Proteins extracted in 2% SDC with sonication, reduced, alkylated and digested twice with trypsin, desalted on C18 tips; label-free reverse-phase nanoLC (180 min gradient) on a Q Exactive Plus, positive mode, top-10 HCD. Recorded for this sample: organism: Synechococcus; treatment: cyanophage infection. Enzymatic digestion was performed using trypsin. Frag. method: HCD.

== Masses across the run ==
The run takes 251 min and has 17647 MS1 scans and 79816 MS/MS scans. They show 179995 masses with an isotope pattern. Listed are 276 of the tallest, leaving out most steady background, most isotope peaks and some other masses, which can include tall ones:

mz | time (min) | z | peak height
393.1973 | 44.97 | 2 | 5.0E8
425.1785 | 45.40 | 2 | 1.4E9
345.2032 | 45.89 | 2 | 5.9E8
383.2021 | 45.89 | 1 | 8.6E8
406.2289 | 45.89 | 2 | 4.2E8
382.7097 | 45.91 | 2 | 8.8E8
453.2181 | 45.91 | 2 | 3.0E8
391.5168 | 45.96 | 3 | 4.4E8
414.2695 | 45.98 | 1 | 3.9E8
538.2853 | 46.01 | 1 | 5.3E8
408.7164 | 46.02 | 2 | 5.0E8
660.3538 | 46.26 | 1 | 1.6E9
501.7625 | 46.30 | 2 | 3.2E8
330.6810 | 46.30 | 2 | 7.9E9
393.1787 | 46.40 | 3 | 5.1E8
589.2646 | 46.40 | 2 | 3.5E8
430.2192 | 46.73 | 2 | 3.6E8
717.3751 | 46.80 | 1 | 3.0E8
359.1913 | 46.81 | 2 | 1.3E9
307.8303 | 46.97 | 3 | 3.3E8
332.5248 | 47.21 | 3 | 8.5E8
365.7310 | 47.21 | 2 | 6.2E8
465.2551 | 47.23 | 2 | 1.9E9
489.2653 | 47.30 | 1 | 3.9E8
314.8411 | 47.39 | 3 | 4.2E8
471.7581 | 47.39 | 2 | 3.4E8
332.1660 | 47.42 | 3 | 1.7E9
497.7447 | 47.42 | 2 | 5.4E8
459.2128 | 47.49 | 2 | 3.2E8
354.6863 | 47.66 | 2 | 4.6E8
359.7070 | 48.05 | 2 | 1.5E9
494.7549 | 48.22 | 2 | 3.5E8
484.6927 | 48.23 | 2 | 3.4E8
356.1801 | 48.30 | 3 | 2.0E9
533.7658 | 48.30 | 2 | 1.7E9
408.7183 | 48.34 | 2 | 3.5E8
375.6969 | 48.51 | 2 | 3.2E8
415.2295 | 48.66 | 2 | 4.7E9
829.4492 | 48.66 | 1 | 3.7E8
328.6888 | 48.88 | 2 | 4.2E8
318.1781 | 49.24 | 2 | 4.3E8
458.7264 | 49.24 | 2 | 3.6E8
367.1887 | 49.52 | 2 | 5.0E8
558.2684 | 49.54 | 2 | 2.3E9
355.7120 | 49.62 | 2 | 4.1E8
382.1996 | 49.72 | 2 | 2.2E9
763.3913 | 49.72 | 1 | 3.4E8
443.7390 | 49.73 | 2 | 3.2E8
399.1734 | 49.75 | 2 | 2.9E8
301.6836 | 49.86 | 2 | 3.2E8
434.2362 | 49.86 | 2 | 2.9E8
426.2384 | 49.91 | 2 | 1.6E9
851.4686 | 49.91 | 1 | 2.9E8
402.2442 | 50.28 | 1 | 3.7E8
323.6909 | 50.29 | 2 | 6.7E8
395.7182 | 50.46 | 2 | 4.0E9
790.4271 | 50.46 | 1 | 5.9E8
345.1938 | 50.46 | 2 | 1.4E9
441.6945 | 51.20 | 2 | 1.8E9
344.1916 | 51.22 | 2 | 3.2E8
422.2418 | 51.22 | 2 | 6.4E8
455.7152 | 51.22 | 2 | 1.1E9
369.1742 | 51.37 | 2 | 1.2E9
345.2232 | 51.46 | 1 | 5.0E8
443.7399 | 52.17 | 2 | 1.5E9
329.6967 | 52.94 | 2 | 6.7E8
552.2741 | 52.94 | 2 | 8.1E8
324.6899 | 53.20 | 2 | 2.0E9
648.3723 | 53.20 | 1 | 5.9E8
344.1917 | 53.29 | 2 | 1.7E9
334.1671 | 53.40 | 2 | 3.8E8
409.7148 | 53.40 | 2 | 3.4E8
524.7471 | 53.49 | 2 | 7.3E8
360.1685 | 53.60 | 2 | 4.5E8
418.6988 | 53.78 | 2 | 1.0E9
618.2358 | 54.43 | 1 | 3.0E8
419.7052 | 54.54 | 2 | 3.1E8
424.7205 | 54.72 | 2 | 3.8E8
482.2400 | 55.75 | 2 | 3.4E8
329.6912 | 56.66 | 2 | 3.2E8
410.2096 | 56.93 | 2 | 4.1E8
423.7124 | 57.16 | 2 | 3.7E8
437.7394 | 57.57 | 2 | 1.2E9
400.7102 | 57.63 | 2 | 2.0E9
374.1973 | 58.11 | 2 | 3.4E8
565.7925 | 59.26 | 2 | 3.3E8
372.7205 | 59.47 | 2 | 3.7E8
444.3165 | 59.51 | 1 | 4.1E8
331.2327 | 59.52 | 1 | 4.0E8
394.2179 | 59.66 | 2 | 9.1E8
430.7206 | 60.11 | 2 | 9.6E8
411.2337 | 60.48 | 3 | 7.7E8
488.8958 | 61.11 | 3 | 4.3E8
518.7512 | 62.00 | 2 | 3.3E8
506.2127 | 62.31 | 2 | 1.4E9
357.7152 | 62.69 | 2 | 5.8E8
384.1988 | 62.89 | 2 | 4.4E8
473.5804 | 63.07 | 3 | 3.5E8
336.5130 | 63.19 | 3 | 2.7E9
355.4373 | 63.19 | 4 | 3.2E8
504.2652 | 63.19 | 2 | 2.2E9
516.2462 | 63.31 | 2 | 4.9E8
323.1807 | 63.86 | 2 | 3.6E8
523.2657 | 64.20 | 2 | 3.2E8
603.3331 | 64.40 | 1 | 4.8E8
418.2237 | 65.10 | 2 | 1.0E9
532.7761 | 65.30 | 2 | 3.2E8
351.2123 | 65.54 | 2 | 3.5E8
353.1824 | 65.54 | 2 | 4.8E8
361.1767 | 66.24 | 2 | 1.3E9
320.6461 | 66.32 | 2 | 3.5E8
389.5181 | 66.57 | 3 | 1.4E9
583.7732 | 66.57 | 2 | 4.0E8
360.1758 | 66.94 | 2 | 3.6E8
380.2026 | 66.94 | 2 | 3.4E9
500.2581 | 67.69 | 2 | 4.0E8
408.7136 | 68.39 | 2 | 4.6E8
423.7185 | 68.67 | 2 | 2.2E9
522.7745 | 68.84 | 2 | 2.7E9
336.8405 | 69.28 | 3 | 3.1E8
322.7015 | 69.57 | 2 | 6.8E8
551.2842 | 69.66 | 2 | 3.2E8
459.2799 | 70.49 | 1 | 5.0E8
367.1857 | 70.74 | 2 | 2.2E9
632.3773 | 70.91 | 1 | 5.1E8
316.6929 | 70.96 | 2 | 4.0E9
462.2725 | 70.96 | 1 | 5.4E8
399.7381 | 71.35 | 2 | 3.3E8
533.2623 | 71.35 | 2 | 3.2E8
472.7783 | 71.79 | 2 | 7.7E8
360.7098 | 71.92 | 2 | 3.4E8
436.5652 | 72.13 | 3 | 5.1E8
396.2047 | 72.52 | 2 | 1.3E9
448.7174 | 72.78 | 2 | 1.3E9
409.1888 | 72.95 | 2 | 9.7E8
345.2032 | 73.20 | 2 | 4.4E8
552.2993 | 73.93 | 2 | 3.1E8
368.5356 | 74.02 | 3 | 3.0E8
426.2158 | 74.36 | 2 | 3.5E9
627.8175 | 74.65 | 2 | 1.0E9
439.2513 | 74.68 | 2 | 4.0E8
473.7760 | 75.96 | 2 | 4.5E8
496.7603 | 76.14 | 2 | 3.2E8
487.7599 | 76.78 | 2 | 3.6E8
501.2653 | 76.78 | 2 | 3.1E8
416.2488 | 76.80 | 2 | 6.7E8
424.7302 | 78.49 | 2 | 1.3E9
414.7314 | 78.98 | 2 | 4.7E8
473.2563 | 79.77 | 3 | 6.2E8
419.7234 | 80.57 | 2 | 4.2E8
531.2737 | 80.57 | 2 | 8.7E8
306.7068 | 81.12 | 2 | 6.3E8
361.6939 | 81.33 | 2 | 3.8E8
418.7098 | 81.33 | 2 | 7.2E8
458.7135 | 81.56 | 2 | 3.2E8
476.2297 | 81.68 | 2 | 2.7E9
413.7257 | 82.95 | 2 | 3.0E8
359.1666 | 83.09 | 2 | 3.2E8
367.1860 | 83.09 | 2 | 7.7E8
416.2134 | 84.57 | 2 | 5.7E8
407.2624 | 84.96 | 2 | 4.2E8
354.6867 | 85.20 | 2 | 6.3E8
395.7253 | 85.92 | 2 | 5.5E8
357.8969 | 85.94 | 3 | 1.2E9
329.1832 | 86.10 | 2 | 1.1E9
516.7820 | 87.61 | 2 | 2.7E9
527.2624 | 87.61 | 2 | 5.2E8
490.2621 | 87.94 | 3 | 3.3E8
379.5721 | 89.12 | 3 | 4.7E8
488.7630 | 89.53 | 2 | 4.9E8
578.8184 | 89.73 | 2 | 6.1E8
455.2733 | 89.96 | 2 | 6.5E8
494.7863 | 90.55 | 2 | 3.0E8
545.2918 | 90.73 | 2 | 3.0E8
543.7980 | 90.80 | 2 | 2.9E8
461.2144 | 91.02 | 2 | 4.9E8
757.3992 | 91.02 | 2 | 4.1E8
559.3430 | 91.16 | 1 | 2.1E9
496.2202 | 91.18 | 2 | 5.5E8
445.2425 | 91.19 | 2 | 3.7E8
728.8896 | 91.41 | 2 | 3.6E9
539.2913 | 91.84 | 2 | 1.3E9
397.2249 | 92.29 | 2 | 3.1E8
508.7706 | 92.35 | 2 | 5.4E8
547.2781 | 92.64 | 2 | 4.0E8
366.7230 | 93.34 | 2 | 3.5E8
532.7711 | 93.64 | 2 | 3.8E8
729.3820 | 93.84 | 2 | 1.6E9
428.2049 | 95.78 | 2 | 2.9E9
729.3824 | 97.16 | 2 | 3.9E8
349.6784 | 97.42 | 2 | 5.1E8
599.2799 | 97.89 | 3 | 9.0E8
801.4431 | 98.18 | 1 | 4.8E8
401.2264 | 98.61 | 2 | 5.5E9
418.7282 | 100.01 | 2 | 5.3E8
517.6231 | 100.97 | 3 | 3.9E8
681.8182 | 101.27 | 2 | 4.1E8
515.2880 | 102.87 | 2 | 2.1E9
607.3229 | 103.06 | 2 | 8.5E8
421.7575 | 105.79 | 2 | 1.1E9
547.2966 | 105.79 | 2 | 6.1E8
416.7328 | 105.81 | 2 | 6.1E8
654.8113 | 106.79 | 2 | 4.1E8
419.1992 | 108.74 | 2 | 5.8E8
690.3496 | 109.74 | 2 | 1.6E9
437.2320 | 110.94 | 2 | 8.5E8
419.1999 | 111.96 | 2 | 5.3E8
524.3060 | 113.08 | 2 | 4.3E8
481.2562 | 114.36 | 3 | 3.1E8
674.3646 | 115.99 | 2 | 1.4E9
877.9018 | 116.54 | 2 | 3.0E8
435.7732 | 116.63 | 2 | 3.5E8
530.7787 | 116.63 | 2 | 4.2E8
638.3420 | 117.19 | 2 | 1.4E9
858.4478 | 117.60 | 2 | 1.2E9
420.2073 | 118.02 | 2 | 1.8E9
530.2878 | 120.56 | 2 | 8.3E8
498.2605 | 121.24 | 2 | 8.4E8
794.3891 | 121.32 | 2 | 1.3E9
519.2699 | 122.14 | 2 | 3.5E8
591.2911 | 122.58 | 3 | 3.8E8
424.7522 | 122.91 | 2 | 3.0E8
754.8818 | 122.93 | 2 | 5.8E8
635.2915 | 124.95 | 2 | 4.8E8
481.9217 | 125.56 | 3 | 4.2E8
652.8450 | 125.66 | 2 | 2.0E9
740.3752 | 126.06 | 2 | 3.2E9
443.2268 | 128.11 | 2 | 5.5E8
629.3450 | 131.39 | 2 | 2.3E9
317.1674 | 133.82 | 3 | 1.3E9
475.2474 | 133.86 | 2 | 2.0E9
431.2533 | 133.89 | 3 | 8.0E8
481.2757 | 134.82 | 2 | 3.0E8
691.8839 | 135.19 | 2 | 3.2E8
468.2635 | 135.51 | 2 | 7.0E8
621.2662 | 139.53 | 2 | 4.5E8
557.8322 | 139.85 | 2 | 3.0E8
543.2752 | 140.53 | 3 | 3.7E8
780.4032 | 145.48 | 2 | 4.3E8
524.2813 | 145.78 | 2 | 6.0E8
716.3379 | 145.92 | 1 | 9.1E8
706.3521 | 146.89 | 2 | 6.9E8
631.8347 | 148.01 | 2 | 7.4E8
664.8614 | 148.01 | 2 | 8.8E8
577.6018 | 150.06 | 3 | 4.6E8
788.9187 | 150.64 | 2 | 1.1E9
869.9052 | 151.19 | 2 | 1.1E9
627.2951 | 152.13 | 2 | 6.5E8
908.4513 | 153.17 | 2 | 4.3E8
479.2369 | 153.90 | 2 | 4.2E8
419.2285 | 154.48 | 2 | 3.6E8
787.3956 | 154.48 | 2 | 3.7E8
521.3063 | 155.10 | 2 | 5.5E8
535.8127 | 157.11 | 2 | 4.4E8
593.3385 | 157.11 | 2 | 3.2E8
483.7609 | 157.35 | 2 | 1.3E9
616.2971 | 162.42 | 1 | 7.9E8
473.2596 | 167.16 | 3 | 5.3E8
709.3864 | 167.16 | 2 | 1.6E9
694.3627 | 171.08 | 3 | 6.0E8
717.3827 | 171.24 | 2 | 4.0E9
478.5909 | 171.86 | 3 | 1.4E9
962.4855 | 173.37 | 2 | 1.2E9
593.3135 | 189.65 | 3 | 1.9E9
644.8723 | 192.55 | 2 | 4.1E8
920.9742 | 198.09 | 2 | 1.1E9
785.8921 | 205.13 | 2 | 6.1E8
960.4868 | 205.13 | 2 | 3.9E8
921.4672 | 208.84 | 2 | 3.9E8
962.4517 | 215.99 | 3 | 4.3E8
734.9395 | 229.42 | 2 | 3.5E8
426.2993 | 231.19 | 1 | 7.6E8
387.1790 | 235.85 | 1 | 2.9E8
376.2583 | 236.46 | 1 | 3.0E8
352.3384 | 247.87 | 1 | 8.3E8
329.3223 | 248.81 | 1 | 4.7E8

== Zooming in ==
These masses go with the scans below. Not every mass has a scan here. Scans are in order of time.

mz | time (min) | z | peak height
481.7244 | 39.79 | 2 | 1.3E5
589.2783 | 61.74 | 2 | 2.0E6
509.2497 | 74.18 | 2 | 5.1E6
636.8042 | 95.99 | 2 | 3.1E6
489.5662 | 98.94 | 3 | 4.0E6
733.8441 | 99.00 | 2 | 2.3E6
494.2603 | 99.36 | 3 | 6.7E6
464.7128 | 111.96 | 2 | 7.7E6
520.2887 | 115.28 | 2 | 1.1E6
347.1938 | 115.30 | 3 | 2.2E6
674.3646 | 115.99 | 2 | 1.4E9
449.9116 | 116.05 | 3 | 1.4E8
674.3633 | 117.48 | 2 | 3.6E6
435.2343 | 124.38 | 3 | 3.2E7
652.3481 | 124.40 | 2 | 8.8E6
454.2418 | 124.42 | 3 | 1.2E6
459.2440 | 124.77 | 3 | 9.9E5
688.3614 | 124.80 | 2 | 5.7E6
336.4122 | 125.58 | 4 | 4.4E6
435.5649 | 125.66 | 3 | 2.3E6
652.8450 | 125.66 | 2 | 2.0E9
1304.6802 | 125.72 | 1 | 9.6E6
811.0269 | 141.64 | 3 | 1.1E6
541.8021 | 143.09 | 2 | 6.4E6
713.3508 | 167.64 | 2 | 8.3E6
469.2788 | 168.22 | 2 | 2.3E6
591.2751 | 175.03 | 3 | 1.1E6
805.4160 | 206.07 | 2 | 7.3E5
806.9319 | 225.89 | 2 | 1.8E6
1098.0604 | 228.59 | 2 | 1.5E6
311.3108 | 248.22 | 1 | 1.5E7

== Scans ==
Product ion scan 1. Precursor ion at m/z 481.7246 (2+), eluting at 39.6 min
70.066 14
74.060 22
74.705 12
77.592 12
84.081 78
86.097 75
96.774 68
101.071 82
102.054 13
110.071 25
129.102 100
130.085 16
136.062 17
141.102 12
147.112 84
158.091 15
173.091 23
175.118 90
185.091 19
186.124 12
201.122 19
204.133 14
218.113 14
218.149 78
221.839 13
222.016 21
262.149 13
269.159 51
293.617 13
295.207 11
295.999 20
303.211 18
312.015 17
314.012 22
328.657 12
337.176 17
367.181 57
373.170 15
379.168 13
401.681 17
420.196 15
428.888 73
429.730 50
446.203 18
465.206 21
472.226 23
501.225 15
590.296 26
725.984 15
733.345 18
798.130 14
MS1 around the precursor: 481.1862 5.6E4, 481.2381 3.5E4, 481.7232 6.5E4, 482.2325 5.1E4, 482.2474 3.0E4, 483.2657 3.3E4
Interpretation: no peptide assigned

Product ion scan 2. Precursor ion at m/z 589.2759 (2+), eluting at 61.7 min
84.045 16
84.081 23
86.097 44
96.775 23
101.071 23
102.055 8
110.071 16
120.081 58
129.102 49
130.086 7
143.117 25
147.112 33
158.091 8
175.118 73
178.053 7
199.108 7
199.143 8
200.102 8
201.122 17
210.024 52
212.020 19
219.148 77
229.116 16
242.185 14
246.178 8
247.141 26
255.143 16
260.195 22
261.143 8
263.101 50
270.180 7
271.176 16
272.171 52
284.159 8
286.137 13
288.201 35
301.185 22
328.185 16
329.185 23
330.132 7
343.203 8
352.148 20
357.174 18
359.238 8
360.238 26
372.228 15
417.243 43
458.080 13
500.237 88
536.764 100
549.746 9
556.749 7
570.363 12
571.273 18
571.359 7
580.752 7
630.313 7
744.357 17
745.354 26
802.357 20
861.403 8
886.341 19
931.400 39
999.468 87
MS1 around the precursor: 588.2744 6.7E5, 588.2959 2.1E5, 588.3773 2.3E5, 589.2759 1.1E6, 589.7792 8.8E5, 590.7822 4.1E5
Interpretation: FVEGN[Deamidated]SQNPGK, likely, 70%
Identified fragments:
147.112,y1
301.185,y3
630.313,y6
745.354,y7
802.357,y8
931.400,y9
247.141,b2
129.102,y1-H2O
130.086,y1-NH3
284.159,y3-NH3
219.148,a2
580.752,precursor-NH3²⁺
286.137,int(VEG)
84.045,imm(E-H2O)
84.081,imm(K-NH3)
101.071,imm(Q)
102.055,imm(E)
120.081,imm(F)

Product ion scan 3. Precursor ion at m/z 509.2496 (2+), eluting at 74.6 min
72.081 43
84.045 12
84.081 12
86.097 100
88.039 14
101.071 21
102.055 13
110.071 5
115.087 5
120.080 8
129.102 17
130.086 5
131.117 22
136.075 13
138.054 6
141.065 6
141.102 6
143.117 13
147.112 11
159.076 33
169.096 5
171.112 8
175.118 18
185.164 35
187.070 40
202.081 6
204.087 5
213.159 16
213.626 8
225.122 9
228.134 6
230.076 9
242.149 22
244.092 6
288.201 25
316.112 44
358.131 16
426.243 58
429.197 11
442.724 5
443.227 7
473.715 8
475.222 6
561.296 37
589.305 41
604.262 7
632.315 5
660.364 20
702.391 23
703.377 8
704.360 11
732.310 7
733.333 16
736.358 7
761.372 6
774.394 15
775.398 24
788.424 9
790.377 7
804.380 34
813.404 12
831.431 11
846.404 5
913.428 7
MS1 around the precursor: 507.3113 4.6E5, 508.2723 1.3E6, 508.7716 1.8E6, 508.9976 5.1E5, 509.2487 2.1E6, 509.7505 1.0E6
Interpretation: NDQVGTDLR, near certain, 99%
Identified fragments:
175.118,y1
288.201,y2
561.296,y5
660.364,y6
788.424,y7
230.076,b2
358.131,b3
443.227,y8-H2O²⁺
202.081,a2
72.081,imm(V)
84.045,imm(Q-NH3)
86.097,imm(L/I)
88.039,imm(D)
101.071,imm(Q)

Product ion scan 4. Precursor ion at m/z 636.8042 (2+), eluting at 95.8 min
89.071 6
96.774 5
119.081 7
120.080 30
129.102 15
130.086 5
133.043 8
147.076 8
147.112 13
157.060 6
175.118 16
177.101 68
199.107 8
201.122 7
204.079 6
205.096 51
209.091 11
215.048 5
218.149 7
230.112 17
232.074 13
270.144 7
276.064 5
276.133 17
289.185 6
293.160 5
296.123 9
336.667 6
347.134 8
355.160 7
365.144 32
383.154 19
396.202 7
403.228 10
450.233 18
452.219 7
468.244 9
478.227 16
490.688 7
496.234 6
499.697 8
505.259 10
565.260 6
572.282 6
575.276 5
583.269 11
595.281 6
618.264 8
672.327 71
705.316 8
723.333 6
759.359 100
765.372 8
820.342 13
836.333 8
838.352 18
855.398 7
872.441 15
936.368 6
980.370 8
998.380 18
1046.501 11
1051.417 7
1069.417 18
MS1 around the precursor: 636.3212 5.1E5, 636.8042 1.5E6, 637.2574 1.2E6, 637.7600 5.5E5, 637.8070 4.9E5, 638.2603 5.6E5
Interpretation: EPSSISPGDVER, near certain, 99%
Identified fragments:
175.118,y1
403.228,y3
575.276,y5
672.327,y6
336.667,y6²⁺
759.359,y7
872.441,y8
1046.501,y10
572.282,y11²⁺
209.091,b2-H2O
296.123,b3-H2O
383.154,b4-H2O
496.234,b5-H2O
583.269,b6-H2O
199.107,a2

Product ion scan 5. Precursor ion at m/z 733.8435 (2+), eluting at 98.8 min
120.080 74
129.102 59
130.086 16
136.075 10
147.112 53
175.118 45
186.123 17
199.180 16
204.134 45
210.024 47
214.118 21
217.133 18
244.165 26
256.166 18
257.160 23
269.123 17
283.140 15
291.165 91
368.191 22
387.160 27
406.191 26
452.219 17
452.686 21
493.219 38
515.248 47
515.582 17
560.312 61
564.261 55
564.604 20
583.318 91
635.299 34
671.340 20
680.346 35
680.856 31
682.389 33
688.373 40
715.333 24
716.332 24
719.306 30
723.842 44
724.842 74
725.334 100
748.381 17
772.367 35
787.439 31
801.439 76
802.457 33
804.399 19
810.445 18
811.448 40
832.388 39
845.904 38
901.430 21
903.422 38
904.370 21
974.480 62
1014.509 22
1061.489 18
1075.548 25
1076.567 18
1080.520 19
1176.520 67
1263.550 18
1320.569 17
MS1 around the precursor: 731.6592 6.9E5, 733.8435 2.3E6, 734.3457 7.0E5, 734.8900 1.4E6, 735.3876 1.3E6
Interpretation: RDDNAFLAASDSGK, near certain, 99%
Identified fragments:
147.112,y1
204.134,y2
291.165,y3
406.191,y4
493.219,y5
564.261,y6
635.299,y7
748.381,y8
1080.520,y11
387.160,b3
719.306,b6
832.388,b7
903.422,b8
452.219,b8²⁺
974.480,b9
1061.489,b10
1176.520,b11
1263.550,b12
1320.569,b13
129.102,y1-H2O
130.086,y1-NH3
186.123,y2-H2O
804.399,a7
724.842,precursor-H2O²⁺
725.334,precursor-NH3²⁺
256.166,int(LAA)
120.080,imm(F)

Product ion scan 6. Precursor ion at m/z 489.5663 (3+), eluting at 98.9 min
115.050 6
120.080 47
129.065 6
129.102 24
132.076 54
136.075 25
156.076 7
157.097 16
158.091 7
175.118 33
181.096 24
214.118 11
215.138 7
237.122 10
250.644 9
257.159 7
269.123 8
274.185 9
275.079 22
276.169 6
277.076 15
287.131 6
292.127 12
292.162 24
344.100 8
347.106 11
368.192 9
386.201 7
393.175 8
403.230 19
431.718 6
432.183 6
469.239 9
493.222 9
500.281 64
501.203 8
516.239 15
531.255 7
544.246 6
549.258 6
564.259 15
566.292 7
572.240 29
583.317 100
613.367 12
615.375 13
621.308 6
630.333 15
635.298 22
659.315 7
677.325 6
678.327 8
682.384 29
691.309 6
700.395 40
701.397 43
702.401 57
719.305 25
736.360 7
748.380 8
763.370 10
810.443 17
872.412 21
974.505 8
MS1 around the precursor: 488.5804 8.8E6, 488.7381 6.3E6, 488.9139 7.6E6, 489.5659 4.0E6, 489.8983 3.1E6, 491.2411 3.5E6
Same neutral mass as scan 5, in a different charge state and at about the same time. Shared peaks include that scan's b6, y5, y6, y7 and y8.
Interpretation: RDDNAFLAASDSGK, near certain, 99%
Identified fragments:
493.222,y5
564.259,y6
635.298,y7
748.380,y8
501.203,b4
572.240,b5
719.305,b6
531.255,b10²⁺
129.102,y1-H2O
544.246,a5
691.309,a6
120.080,imm(F)

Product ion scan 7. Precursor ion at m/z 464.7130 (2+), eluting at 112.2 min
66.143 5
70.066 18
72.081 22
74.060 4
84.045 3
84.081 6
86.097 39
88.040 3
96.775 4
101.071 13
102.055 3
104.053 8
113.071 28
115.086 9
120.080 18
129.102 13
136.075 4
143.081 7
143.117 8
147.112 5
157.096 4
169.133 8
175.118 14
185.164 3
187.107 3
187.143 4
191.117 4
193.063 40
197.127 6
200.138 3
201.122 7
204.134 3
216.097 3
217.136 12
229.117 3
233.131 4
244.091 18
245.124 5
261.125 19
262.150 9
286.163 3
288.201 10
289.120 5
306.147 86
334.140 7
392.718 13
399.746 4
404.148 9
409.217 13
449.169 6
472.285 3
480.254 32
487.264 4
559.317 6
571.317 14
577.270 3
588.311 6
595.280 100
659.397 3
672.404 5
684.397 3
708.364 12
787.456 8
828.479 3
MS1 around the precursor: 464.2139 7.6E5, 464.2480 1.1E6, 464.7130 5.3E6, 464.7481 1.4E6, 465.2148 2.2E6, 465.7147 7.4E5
Interpretation: no confident match

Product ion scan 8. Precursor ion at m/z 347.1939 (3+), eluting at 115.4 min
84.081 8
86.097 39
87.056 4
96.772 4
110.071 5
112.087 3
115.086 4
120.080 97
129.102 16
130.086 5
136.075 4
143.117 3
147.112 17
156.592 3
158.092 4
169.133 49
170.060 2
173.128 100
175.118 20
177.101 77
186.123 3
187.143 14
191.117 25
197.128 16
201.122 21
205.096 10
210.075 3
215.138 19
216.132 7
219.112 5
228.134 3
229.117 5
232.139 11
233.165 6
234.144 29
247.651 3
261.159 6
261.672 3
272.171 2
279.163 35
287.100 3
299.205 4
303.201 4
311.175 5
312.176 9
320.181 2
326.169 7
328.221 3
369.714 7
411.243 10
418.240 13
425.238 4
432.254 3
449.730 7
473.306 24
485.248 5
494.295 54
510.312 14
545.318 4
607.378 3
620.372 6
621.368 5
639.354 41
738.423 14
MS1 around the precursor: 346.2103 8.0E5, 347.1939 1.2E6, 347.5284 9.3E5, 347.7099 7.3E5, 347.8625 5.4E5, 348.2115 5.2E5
Interpretation: GFPVEVVHR, near certain, 99%
Identified fragments:
175.118,y1
312.176,y2
156.592,y2²⁺
411.243,y3
510.312,y4
639.354,y5
320.181,y5²⁺
738.423,y6
369.714,y6²⁺
418.240,y7²⁺
279.163,y7³⁺
205.096,b2
158.092,y1-NH3
311.175,y5-H2O²⁺
177.101,a2
326.169,int(PVE)
425.238,int(PVEV)
110.071,imm(H)
112.087,imm(R-NH3)
120.080,imm(F)

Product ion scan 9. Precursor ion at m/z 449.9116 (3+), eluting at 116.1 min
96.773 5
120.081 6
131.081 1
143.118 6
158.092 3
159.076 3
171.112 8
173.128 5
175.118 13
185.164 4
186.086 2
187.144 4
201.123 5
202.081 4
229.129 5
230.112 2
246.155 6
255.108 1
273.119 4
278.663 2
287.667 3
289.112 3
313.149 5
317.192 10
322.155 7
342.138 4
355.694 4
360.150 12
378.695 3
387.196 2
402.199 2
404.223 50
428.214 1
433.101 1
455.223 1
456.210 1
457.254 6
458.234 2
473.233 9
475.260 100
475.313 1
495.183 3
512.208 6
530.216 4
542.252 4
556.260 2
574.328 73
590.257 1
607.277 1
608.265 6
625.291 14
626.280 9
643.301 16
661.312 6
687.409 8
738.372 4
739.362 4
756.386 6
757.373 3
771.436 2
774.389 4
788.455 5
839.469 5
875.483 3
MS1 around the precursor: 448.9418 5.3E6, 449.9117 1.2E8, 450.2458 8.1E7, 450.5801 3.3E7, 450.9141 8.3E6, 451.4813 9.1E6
Interpretation: ISSNASTIVASAAR, near certain, 99%
Identified fragments:
175.118,y1
246.155,y2
317.192,y3
404.223,y4
475.260,y5
574.328,y6
287.667,y6²⁺
687.409,y7
788.455,y8
875.483,y9
201.123,b2
402.199,b4
473.233,b5
661.312,b7
774.389,b8
158.092,y1-NH3
229.129,y2-NH3
387.196,y4-NH3
457.254,y5-H2O
458.234,y5-NH3
278.663,y6-H2O²⁺
771.436,y8-NH3
455.223,b5-H2O
456.210,b5-NH3
542.252,b6-H2O
643.301,b7-H2O
756.386,b8-H2O
757.373,b8-NH3
173.128,a2
131.081,int(AS-CO)
143.118,int(VA-CO)
159.076,int(AS)
171.112,int(VA)
186.086,int(NA)
202.081,int(SN)
230.112,int(ASA)
255.108,int(SNA-H2O)
273.119,int(SNA)
289.112,int(SSN)
360.150,int(SSNA)

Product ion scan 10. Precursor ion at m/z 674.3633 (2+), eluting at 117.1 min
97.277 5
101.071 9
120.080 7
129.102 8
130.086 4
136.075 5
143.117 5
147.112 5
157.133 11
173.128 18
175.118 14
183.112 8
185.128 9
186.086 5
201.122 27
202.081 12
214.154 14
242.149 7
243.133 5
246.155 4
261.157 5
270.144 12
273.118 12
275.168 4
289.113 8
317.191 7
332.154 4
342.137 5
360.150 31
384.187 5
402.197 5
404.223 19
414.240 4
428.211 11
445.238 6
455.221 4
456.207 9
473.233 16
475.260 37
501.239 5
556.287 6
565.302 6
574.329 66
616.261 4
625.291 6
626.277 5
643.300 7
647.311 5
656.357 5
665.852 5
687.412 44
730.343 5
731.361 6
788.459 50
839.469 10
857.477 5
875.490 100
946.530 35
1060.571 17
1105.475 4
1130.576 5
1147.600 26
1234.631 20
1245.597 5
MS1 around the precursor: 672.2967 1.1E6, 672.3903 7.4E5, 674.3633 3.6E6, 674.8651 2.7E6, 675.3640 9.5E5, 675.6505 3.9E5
The same neutral mass as scan 9, in a different charge state. Shared peaks include scan 9's y2, y3, y4, y5, y6, y7, y8 and y9.
Interpretation: ISSNASTIVASAAR, near certain, 99%
Identified fragments:
175.118,y1
246.155,y2
317.191,y3
404.223,y4
475.260,y5
574.329,y6
687.412,y7
788.459,y8
875.490,y9
946.530,y10
1060.571,y11
1147.600,y12
1234.631,y13
201.122,b2
402.197,b4
473.233,b5
857.477,y9-H2O
1130.576,y12-NH3
565.302,y12-H2O²⁺
183.112,b2-H2O
270.144,b3-H2O
384.187,b4-H2O
455.221,b5-H2O
456.207,b5-NH3
643.300,b7-H2O
173.128,a2
445.238,a5
665.852,precursor-NH3²⁺
186.086,int(NA)
202.081,int(SN)
273.118,int(SNA)
289.113,int(SSN)
360.150,int(SSNA)

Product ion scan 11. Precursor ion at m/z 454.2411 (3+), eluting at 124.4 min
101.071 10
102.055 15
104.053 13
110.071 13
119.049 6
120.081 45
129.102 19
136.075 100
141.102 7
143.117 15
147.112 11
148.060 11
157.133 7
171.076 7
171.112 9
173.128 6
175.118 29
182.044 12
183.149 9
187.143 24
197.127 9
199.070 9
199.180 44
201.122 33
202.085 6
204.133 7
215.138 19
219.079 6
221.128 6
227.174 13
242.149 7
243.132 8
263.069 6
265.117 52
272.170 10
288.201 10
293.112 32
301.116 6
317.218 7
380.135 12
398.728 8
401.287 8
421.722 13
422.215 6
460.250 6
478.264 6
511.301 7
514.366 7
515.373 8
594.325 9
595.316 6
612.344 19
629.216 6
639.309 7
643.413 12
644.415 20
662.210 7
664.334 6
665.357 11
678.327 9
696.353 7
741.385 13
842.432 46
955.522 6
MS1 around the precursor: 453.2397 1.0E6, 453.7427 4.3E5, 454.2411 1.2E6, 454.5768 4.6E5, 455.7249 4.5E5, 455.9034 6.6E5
Interpretation: YELITETGH[Carbamidomethyl]LK, toss-up, 40%; YELITETGHLK[Carbamidomethyl], long shot, 20%
Identified fragments (first sequence):
147.112,y1
511.301,y4
612.344,y5
741.385,y6
842.432,y7
421.722,y7²⁺
955.522,y8
478.264,y8²⁺
293.112,b2
129.102,y1-H2O
595.316,y5-NH3
265.117,a2
102.055,imm(E)
110.071,imm(H)
136.075,imm(Y)

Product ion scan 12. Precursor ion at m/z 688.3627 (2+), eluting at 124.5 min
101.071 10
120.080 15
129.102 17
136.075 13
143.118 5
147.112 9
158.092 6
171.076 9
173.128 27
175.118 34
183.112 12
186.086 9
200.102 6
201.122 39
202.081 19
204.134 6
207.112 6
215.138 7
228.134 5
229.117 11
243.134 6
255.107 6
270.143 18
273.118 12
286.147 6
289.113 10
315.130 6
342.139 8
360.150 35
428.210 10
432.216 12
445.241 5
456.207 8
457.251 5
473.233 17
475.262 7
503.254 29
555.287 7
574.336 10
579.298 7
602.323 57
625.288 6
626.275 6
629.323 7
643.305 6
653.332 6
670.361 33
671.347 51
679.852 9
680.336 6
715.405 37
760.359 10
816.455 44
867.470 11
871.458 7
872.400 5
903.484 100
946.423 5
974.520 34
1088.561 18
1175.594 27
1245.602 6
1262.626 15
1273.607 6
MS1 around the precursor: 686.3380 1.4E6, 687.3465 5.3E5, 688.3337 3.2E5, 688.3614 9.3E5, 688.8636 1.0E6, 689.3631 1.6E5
Against scan 9, this peptide measures about 28.00 Da heavier. Recurring here: scan 9's b2, b5 and y1. Moved by the same mass: scan 9's y4 to 432.216, y5 to 503.254, y6 to 602.323, y7 to 715.405, y8 to 816.455.
Interpretation: ISSNASTIVAS[Formyl]AAR, very likely, 85%
Identified fragments:
175.118,y1
432.216,y4
503.254,y5
602.323,y6
715.405,y7
816.455,y8
903.484,y9
974.520,y10
1088.561,y11
1175.594,y12
1262.626,y13
201.122,b2
473.233,b5
158.092,y1-NH3
579.298,y12-H2O²⁺
1245.602,y13-NH3
183.112,b2-H2O
270.143,b3-H2O
456.207,b5-NH3
643.305,b7-H2O
173.128,a2
445.241,a5
679.852,precursor-NH3²⁺
186.086,int(NA)
202.081,int(SN)
215.138,int(TI)
255.107,int(SNA-H2O)
273.118,int(SNA)
289.113,int(SSN)
360.150,int(SSNA)

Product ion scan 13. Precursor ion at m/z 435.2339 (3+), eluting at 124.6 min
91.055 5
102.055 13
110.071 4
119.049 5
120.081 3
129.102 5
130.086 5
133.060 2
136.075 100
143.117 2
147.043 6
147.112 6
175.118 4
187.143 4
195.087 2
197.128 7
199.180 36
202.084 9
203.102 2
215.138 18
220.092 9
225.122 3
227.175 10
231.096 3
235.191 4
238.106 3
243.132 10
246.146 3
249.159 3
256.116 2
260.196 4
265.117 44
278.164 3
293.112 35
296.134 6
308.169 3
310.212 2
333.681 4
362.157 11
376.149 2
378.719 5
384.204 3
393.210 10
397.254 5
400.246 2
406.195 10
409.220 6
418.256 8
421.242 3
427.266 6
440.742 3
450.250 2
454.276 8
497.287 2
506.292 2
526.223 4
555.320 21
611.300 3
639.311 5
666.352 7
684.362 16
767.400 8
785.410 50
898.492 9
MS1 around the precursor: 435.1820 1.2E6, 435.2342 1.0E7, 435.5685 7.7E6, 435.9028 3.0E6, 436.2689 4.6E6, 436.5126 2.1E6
Interpretation: YELITETGHLK, near certain, 99%
Identified fragments:
147.112,y1
260.196,y2
397.254,y3
454.276,y4
555.320,y5
278.164,y5²⁺
684.362,y6
785.410,y7
393.210,y7²⁺
898.492,y8
506.292,y9²⁺
293.112,b2
406.195,b3
129.102,y1-H2O
130.086,y1-NH3
666.352,y6-H2O
333.681,y6-H2O²⁺
767.400,y7-H2O
384.204,y7-H2O²⁺
440.742,y8-H2O²⁺
497.287,y9-H2O²⁺
265.117,a2
187.143,int(IT-CO)
195.087,int(GH)
197.128,int(IT-H2O)
199.180,int(LI-CO)
203.102,int(TE-CO)
215.138,int(IT)
225.122,int(EL-H2O)
227.175,int(LI)
231.096,int(TE)
243.132,int(EL)
296.134,int(TGH)
308.169,int(GHL)
409.220,int(TGHL)
102.055,imm(E)
110.071,imm(H)
136.075,imm(Y)

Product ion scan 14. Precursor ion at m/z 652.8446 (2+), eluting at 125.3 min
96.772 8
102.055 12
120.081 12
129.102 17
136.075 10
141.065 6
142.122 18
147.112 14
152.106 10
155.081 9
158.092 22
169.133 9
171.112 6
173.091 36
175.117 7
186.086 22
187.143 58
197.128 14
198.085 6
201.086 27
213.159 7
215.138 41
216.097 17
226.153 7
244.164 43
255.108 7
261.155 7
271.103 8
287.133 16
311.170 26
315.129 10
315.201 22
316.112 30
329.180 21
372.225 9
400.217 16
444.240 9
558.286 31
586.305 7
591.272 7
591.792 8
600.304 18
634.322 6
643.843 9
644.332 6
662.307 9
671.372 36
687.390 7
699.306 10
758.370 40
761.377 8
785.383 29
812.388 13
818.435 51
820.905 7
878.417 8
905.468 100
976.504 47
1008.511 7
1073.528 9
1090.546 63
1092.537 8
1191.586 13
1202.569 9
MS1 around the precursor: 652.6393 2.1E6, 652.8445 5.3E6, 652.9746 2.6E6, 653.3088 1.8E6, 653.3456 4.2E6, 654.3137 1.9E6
Interpretation: LTNASFINEAPK, near certain, 99%
Identified fragments:
147.112,y1
244.164,y2
315.201,y3
444.240,y4
558.286,y5
671.372,y6
818.435,y7
905.468,y8
976.504,y9
1090.546,y10
1191.586,y11
215.138,b2
329.180,b3
400.217,b4
634.322,b6
129.102,y1-H2O
226.153,y2-H2O
1073.528,y10-NH3
197.128,b2-H2O
311.170,b3-H2O
187.143,a2
372.225,a4
643.843,precursor-H2O²⁺
644.332,precursor-NH3²⁺
158.092,int(NA-CO)
173.091,int(EA-CO)
186.086,int(NA)
198.085,int(TN-H2O)
201.086,int(EA)
216.097,int(TN)
287.133,int(TNA)
315.129,int(NEA)
102.055,imm(E)
120.081,imm(F)

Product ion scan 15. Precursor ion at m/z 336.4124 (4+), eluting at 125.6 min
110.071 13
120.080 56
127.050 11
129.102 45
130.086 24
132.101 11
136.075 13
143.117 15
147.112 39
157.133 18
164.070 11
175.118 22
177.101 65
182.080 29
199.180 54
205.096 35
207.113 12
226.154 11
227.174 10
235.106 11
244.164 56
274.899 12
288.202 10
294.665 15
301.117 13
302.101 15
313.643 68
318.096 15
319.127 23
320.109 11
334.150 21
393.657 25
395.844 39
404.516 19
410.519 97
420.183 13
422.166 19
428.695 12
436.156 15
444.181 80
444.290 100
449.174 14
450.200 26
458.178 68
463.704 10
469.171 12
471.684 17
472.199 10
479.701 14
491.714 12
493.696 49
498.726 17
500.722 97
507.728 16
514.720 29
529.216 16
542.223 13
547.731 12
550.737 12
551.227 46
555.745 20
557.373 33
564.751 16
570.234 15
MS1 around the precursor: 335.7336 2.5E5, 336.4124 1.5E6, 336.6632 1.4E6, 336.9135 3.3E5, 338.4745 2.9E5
Interpretation: LTNASFINEAPK + a calcium ion in place of two protons (+37.947 Da) (site open), toss-up, 40%
Identified fragments:
147.112,y1
244.164,y2
428.695,y7²⁺
507.728,y9²⁺
564.751,y10²⁺
129.102,y1-H2O
130.086,y1-NH3
226.154,y2-H2O
420.183,y7-NH3²⁺
498.726,y9-H2O²⁺
555.745,y10-H2O²⁺
120.080,imm(F)

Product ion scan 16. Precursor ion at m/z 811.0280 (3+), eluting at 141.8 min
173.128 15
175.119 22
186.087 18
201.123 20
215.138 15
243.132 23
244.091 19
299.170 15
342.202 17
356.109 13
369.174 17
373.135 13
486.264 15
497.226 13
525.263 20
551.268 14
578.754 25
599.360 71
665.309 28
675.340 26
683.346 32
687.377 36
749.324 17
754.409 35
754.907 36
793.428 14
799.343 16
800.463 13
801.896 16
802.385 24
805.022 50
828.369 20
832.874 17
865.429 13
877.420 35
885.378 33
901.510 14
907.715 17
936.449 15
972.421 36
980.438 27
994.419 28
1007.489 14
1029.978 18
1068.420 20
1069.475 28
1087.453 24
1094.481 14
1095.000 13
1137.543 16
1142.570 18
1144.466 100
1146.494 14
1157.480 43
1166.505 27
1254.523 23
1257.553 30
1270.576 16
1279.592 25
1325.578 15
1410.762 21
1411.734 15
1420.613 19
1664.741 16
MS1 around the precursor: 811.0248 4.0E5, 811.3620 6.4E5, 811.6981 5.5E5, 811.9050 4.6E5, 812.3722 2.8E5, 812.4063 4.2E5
Interpretation: QDEVASHPFYIGDSGYNTDSTK, near certain, 99%
Identified fragments:
551.268,y5
665.309,y6
828.369,y7
885.378,y8
972.421,y9
1087.453,y10
1144.466,y11
1257.553,y12
1420.613,y13
1664.741,y15
832.874,y15²⁺
980.438,y18²⁺
1029.978,y19²⁺
1094.481,y20²⁺
244.091,b2
373.135,b3
356.109,b3-NH3
749.324,b7-H2O
994.419,b9-NH3
497.226,b9-H2O²⁺
1157.480,b10-NH3
578.754,b10-H2O²⁺
1270.576,b11-NH3
805.022,precursor-H2O³⁺

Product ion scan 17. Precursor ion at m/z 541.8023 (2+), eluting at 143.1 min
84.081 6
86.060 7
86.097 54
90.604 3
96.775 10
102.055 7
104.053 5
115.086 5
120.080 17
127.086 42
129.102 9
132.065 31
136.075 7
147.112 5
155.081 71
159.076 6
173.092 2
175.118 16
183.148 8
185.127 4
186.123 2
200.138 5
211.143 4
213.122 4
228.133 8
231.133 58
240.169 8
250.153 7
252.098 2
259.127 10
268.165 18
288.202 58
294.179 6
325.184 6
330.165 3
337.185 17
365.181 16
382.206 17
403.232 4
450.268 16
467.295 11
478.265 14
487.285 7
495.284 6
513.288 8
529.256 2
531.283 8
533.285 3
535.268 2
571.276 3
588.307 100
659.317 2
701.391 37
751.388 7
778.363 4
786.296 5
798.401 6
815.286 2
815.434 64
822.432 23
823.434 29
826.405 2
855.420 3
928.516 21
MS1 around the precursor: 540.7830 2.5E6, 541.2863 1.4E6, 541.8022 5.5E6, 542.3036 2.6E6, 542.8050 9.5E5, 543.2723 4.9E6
Interpretation: GPLNIGQDLR, near certain, 99%
Identified fragments:
175.118,y1
288.202,y2
403.232,y3
531.283,y4
588.307,y5
701.391,y6
815.434,y7
928.516,y8
513.288,y9²⁺
155.081,b2
268.165,b3
382.206,b4
571.276,y5-NH3
798.401,y7-NH3
250.153,b3-H2O
365.181,b4-NH3
478.265,b5-NH3
778.363,b8-NH3
127.086,a2
240.169,a3
533.285,precursor-NH3²⁺
183.148,int(PL-CO)
200.138,int(LN-CO)
211.143,int(PL)
228.133,int(LN)
325.184,int(PLN)
86.097,imm(L/I)

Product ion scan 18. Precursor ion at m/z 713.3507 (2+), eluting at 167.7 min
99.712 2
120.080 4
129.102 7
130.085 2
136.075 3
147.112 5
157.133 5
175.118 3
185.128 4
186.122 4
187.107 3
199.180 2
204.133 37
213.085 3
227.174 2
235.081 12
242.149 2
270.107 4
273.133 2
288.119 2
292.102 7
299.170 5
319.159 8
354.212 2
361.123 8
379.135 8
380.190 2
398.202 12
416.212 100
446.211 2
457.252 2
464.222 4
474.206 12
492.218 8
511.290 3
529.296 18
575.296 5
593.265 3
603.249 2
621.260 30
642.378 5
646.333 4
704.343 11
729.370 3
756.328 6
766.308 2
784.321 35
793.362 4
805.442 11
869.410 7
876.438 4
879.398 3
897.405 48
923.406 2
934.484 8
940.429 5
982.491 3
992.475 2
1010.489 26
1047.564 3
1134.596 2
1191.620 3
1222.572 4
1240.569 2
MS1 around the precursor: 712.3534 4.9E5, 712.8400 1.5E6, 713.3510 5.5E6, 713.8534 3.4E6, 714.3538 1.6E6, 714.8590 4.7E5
Interpretation: HN[Ammonia-loss]GSLEYLLPDGK, likely, 75%
Identified fragments:
147.112,y1
204.133,y2
319.159,y3
416.212,y4
529.296,y5
642.378,y6
805.442,y7
934.484,y8
1047.564,y9
1134.596,y10
1191.620,y11
235.081,b2
292.102,b3
379.135,b4
492.218,b5
621.260,b6
784.321,b7
897.405,b8
1010.489,b9
1222.572,b11
129.102,y1-H2O
130.085,y1-NH3
186.122,y2-H2O
187.107,y2-NH3
398.202,y4-H2O
511.290,y5-H2O
361.123,b4-H2O
474.206,b5-H2O
603.249,b6-H2O
766.308,b7-H2O
879.398,b8-H2O
992.475,b9-H2O
464.222,a5
593.265,a6
756.328,a7
869.410,a8
982.491,a9
704.343,precursor-H2O²⁺
199.180,int(LL-CO)
213.085,int(PD)
227.174,int(LL)
270.107,int(PDG)
136.075,imm(Y)

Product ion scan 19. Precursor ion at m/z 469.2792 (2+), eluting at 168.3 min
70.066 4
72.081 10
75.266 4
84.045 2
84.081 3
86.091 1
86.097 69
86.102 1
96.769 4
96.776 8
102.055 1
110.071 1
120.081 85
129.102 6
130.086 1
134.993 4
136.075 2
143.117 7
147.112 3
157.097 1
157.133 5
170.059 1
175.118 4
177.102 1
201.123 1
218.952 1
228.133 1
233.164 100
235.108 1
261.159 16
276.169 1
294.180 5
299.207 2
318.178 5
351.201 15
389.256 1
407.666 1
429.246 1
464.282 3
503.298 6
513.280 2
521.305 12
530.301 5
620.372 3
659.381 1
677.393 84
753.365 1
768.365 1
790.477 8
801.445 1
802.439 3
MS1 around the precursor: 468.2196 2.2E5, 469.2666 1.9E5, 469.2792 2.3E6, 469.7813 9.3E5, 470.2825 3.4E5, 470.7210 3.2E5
Interpretation: FIGVGIGFK, near certain, 99%
Identified fragments:
147.112,y1
294.180,y2
351.201,y3
464.282,y4
521.305,y5
620.372,y6
677.393,y7
790.477,y8
261.159,b2
318.178,b3
129.102,y1-H2O
130.086,y1-NH3
276.169,y2-H2O
233.164,a2
157.097,int(GV)
228.133,int(GIG)
72.081,imm(V)
84.081,imm(K-NH3)
86.097,imm(L/I)
120.081,imm(F)

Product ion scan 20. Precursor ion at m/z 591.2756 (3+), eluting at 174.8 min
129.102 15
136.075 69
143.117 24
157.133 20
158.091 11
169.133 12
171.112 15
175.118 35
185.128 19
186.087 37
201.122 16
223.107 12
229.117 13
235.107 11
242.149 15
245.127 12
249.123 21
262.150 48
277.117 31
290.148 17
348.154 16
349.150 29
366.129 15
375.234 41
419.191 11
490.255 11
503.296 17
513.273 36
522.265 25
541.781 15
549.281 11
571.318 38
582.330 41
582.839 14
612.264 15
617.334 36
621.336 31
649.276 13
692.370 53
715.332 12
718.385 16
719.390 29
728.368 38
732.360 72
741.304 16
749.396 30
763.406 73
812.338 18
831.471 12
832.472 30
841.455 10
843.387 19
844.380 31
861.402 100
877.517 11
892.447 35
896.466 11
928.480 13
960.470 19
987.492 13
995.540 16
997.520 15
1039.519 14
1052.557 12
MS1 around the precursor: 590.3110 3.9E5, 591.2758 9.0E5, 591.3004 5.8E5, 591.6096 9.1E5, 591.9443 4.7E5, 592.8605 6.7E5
Interpretation: YSDFVEAVEDNQISR, near certain, 99%
Identified fragments:
175.118,y1
262.150,y2
375.234,y3
503.296,y4
617.334,y5
732.360,y6
861.402,y7
960.470,y8
366.129,b3
612.264,b5
741.304,b6
812.338,b7
158.091,y1-NH3
715.332,y6-NH3
843.387,y7-H2O
844.380,y7-NH3
223.107,a2
136.075,imm(Y)

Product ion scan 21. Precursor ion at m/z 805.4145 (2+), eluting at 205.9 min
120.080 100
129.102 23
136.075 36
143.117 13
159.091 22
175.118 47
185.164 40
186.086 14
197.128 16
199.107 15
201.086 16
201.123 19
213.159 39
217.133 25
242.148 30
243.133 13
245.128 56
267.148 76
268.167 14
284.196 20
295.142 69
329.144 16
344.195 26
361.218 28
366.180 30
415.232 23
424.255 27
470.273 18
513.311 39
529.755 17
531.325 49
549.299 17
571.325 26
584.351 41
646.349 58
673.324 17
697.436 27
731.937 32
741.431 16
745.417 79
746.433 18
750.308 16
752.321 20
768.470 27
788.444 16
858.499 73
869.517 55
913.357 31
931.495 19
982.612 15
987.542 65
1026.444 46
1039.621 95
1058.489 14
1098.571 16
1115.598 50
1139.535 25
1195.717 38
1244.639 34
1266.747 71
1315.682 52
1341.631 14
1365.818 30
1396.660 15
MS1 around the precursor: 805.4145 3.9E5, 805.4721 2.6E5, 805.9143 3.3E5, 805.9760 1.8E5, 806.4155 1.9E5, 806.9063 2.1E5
Interpretation: VLAWILYC[Carbamidomethyl]NDVDK via the M+1 peak, very likely, 85%
Identified fragments:
750.308,y6
913.357,y7
1026.444,y8
1139.535,y9
1396.660,y11
213.159,b2
284.196,b3
470.273,b4
129.102,y1-H2O
185.164,a2
136.075,imm(Y)
159.091,imm(W)

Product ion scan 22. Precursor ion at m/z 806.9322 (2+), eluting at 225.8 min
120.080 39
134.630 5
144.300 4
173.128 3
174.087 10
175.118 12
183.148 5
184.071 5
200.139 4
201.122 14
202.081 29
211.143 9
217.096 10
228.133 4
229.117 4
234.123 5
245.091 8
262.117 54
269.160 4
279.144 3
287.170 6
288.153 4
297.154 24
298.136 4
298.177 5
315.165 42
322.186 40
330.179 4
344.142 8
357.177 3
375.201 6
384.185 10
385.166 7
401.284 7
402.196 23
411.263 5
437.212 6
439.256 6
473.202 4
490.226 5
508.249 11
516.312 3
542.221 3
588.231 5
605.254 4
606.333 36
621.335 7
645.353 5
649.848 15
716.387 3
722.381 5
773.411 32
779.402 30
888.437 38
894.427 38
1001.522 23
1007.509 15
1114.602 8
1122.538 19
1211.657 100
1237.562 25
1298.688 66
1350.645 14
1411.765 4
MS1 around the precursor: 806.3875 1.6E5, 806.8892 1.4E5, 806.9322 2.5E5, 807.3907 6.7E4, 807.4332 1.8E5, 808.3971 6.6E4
Interpretation: NSISPLLDGAEDLLR, near certain, 99%
Identified fragments:
175.118,y1
401.284,y3
516.312,y4
645.353,y5
716.387,y6
773.411,y7
888.437,y8
1001.522,y9
1114.602,y10
1211.657,y11
606.333,y11²⁺
1298.688,y12
649.848,y12²⁺
1411.765,y13
202.081,b2
315.165,b3
402.196,b4
184.071,b2-H2O
297.154,b3-H2O
298.136,b3-NH3
384.185,b4-H2O
385.166,b4-NH3
174.087,a2
287.170,a3
173.128,int(SI-CO)
183.148,int(PL-CO)
201.122,int(SI)
211.143,int(PL)
229.117,int(LD)
288.153,int(SIS)
298.177,int(ISP)
357.177,int(LDGA)
439.256,int(PLLD)

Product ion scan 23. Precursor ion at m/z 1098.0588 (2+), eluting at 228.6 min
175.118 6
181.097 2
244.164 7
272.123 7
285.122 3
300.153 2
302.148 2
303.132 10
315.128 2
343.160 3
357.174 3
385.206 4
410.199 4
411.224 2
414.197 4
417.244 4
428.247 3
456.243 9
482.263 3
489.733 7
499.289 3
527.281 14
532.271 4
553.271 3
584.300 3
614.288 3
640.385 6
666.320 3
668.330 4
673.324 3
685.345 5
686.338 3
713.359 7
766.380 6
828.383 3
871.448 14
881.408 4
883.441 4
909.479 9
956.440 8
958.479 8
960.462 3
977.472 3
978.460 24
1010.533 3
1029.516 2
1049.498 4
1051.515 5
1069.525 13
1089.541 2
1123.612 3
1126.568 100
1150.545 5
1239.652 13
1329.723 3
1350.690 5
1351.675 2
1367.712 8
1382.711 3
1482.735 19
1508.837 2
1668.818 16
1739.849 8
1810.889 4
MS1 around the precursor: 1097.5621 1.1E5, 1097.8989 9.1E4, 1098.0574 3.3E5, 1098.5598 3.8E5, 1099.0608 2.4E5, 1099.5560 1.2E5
Interpretation: GDVLAAWDQLPASPLEDLER, very likely, 90%
Identified fragments:
175.118,y1
417.244,y3
532.271,y4
871.448,y7
958.479,y8
1029.516,y9
1126.568,y10
1239.652,y11
1367.712,y12
1482.735,y13
1668.818,y14
1739.849,y15
1810.889,y16
272.123,b3
385.206,b4
456.243,b5
527.281,b6
713.359,b7
828.383,b8
956.440,b9
1069.525,b10
1350.690,y12-NH3
1051.515,b10-H2O
428.247,a5
499.289,a6
1089.541,precursor-NH3²⁺
357.174,int(DQL)

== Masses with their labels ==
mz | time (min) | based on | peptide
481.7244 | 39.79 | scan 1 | unassigned
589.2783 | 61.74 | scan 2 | FVEGN[Deamidated]SQNPGK (uncertain)
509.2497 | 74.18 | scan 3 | NDQVGTDLR
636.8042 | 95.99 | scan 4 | EPSSISPGDVER
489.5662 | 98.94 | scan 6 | RDDNAFLAASDSGK
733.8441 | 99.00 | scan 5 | RDDNAFLAASDSGK
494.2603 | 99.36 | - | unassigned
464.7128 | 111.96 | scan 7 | unassigned
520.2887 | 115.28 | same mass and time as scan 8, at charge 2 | GFPVEVVHR
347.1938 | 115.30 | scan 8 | GFPVEVVHR
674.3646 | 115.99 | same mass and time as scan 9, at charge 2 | ISSNASTIVASAAR
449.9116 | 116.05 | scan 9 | ISSNASTIVASAAR
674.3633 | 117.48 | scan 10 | ISSNASTIVASAAR
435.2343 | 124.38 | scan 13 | YELITETGHLK
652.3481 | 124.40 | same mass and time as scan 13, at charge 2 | YELITETGHLK
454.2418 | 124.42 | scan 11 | YELITETGH[Carbamidomethyl]LK (only a guess)
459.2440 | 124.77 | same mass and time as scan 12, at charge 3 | ISSNASTIVAS[Formyl]AAR
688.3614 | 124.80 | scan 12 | ISSNASTIVAS[Formyl]AAR
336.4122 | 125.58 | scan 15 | LTNASFINEAPK with a calcium ion in place of two protons (+37.947 Da); the site is not settled (only a guess)
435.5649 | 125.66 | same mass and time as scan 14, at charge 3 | LTNASFINEAPK
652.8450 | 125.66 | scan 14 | LTNASFINEAPK
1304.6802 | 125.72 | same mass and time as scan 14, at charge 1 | LTNASFINEAPK
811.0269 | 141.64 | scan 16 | QDEVASHPFYIGDSGYNTDSTK
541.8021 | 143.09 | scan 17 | GPLNIGQDLR
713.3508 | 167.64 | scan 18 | HN[Ammonia-loss]GSLEYLLPDGK (uncertain)
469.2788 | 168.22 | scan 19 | FIGVGIGFK
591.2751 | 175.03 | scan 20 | YSDFVEAVEDNQISR
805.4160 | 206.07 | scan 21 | VLAWILYC[Carbamidomethyl]NDVDK via the M+1 peak
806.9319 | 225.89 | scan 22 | NSISPLLDGAEDLLR
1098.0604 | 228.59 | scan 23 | GDVLAAWDQLPASPLEDLER
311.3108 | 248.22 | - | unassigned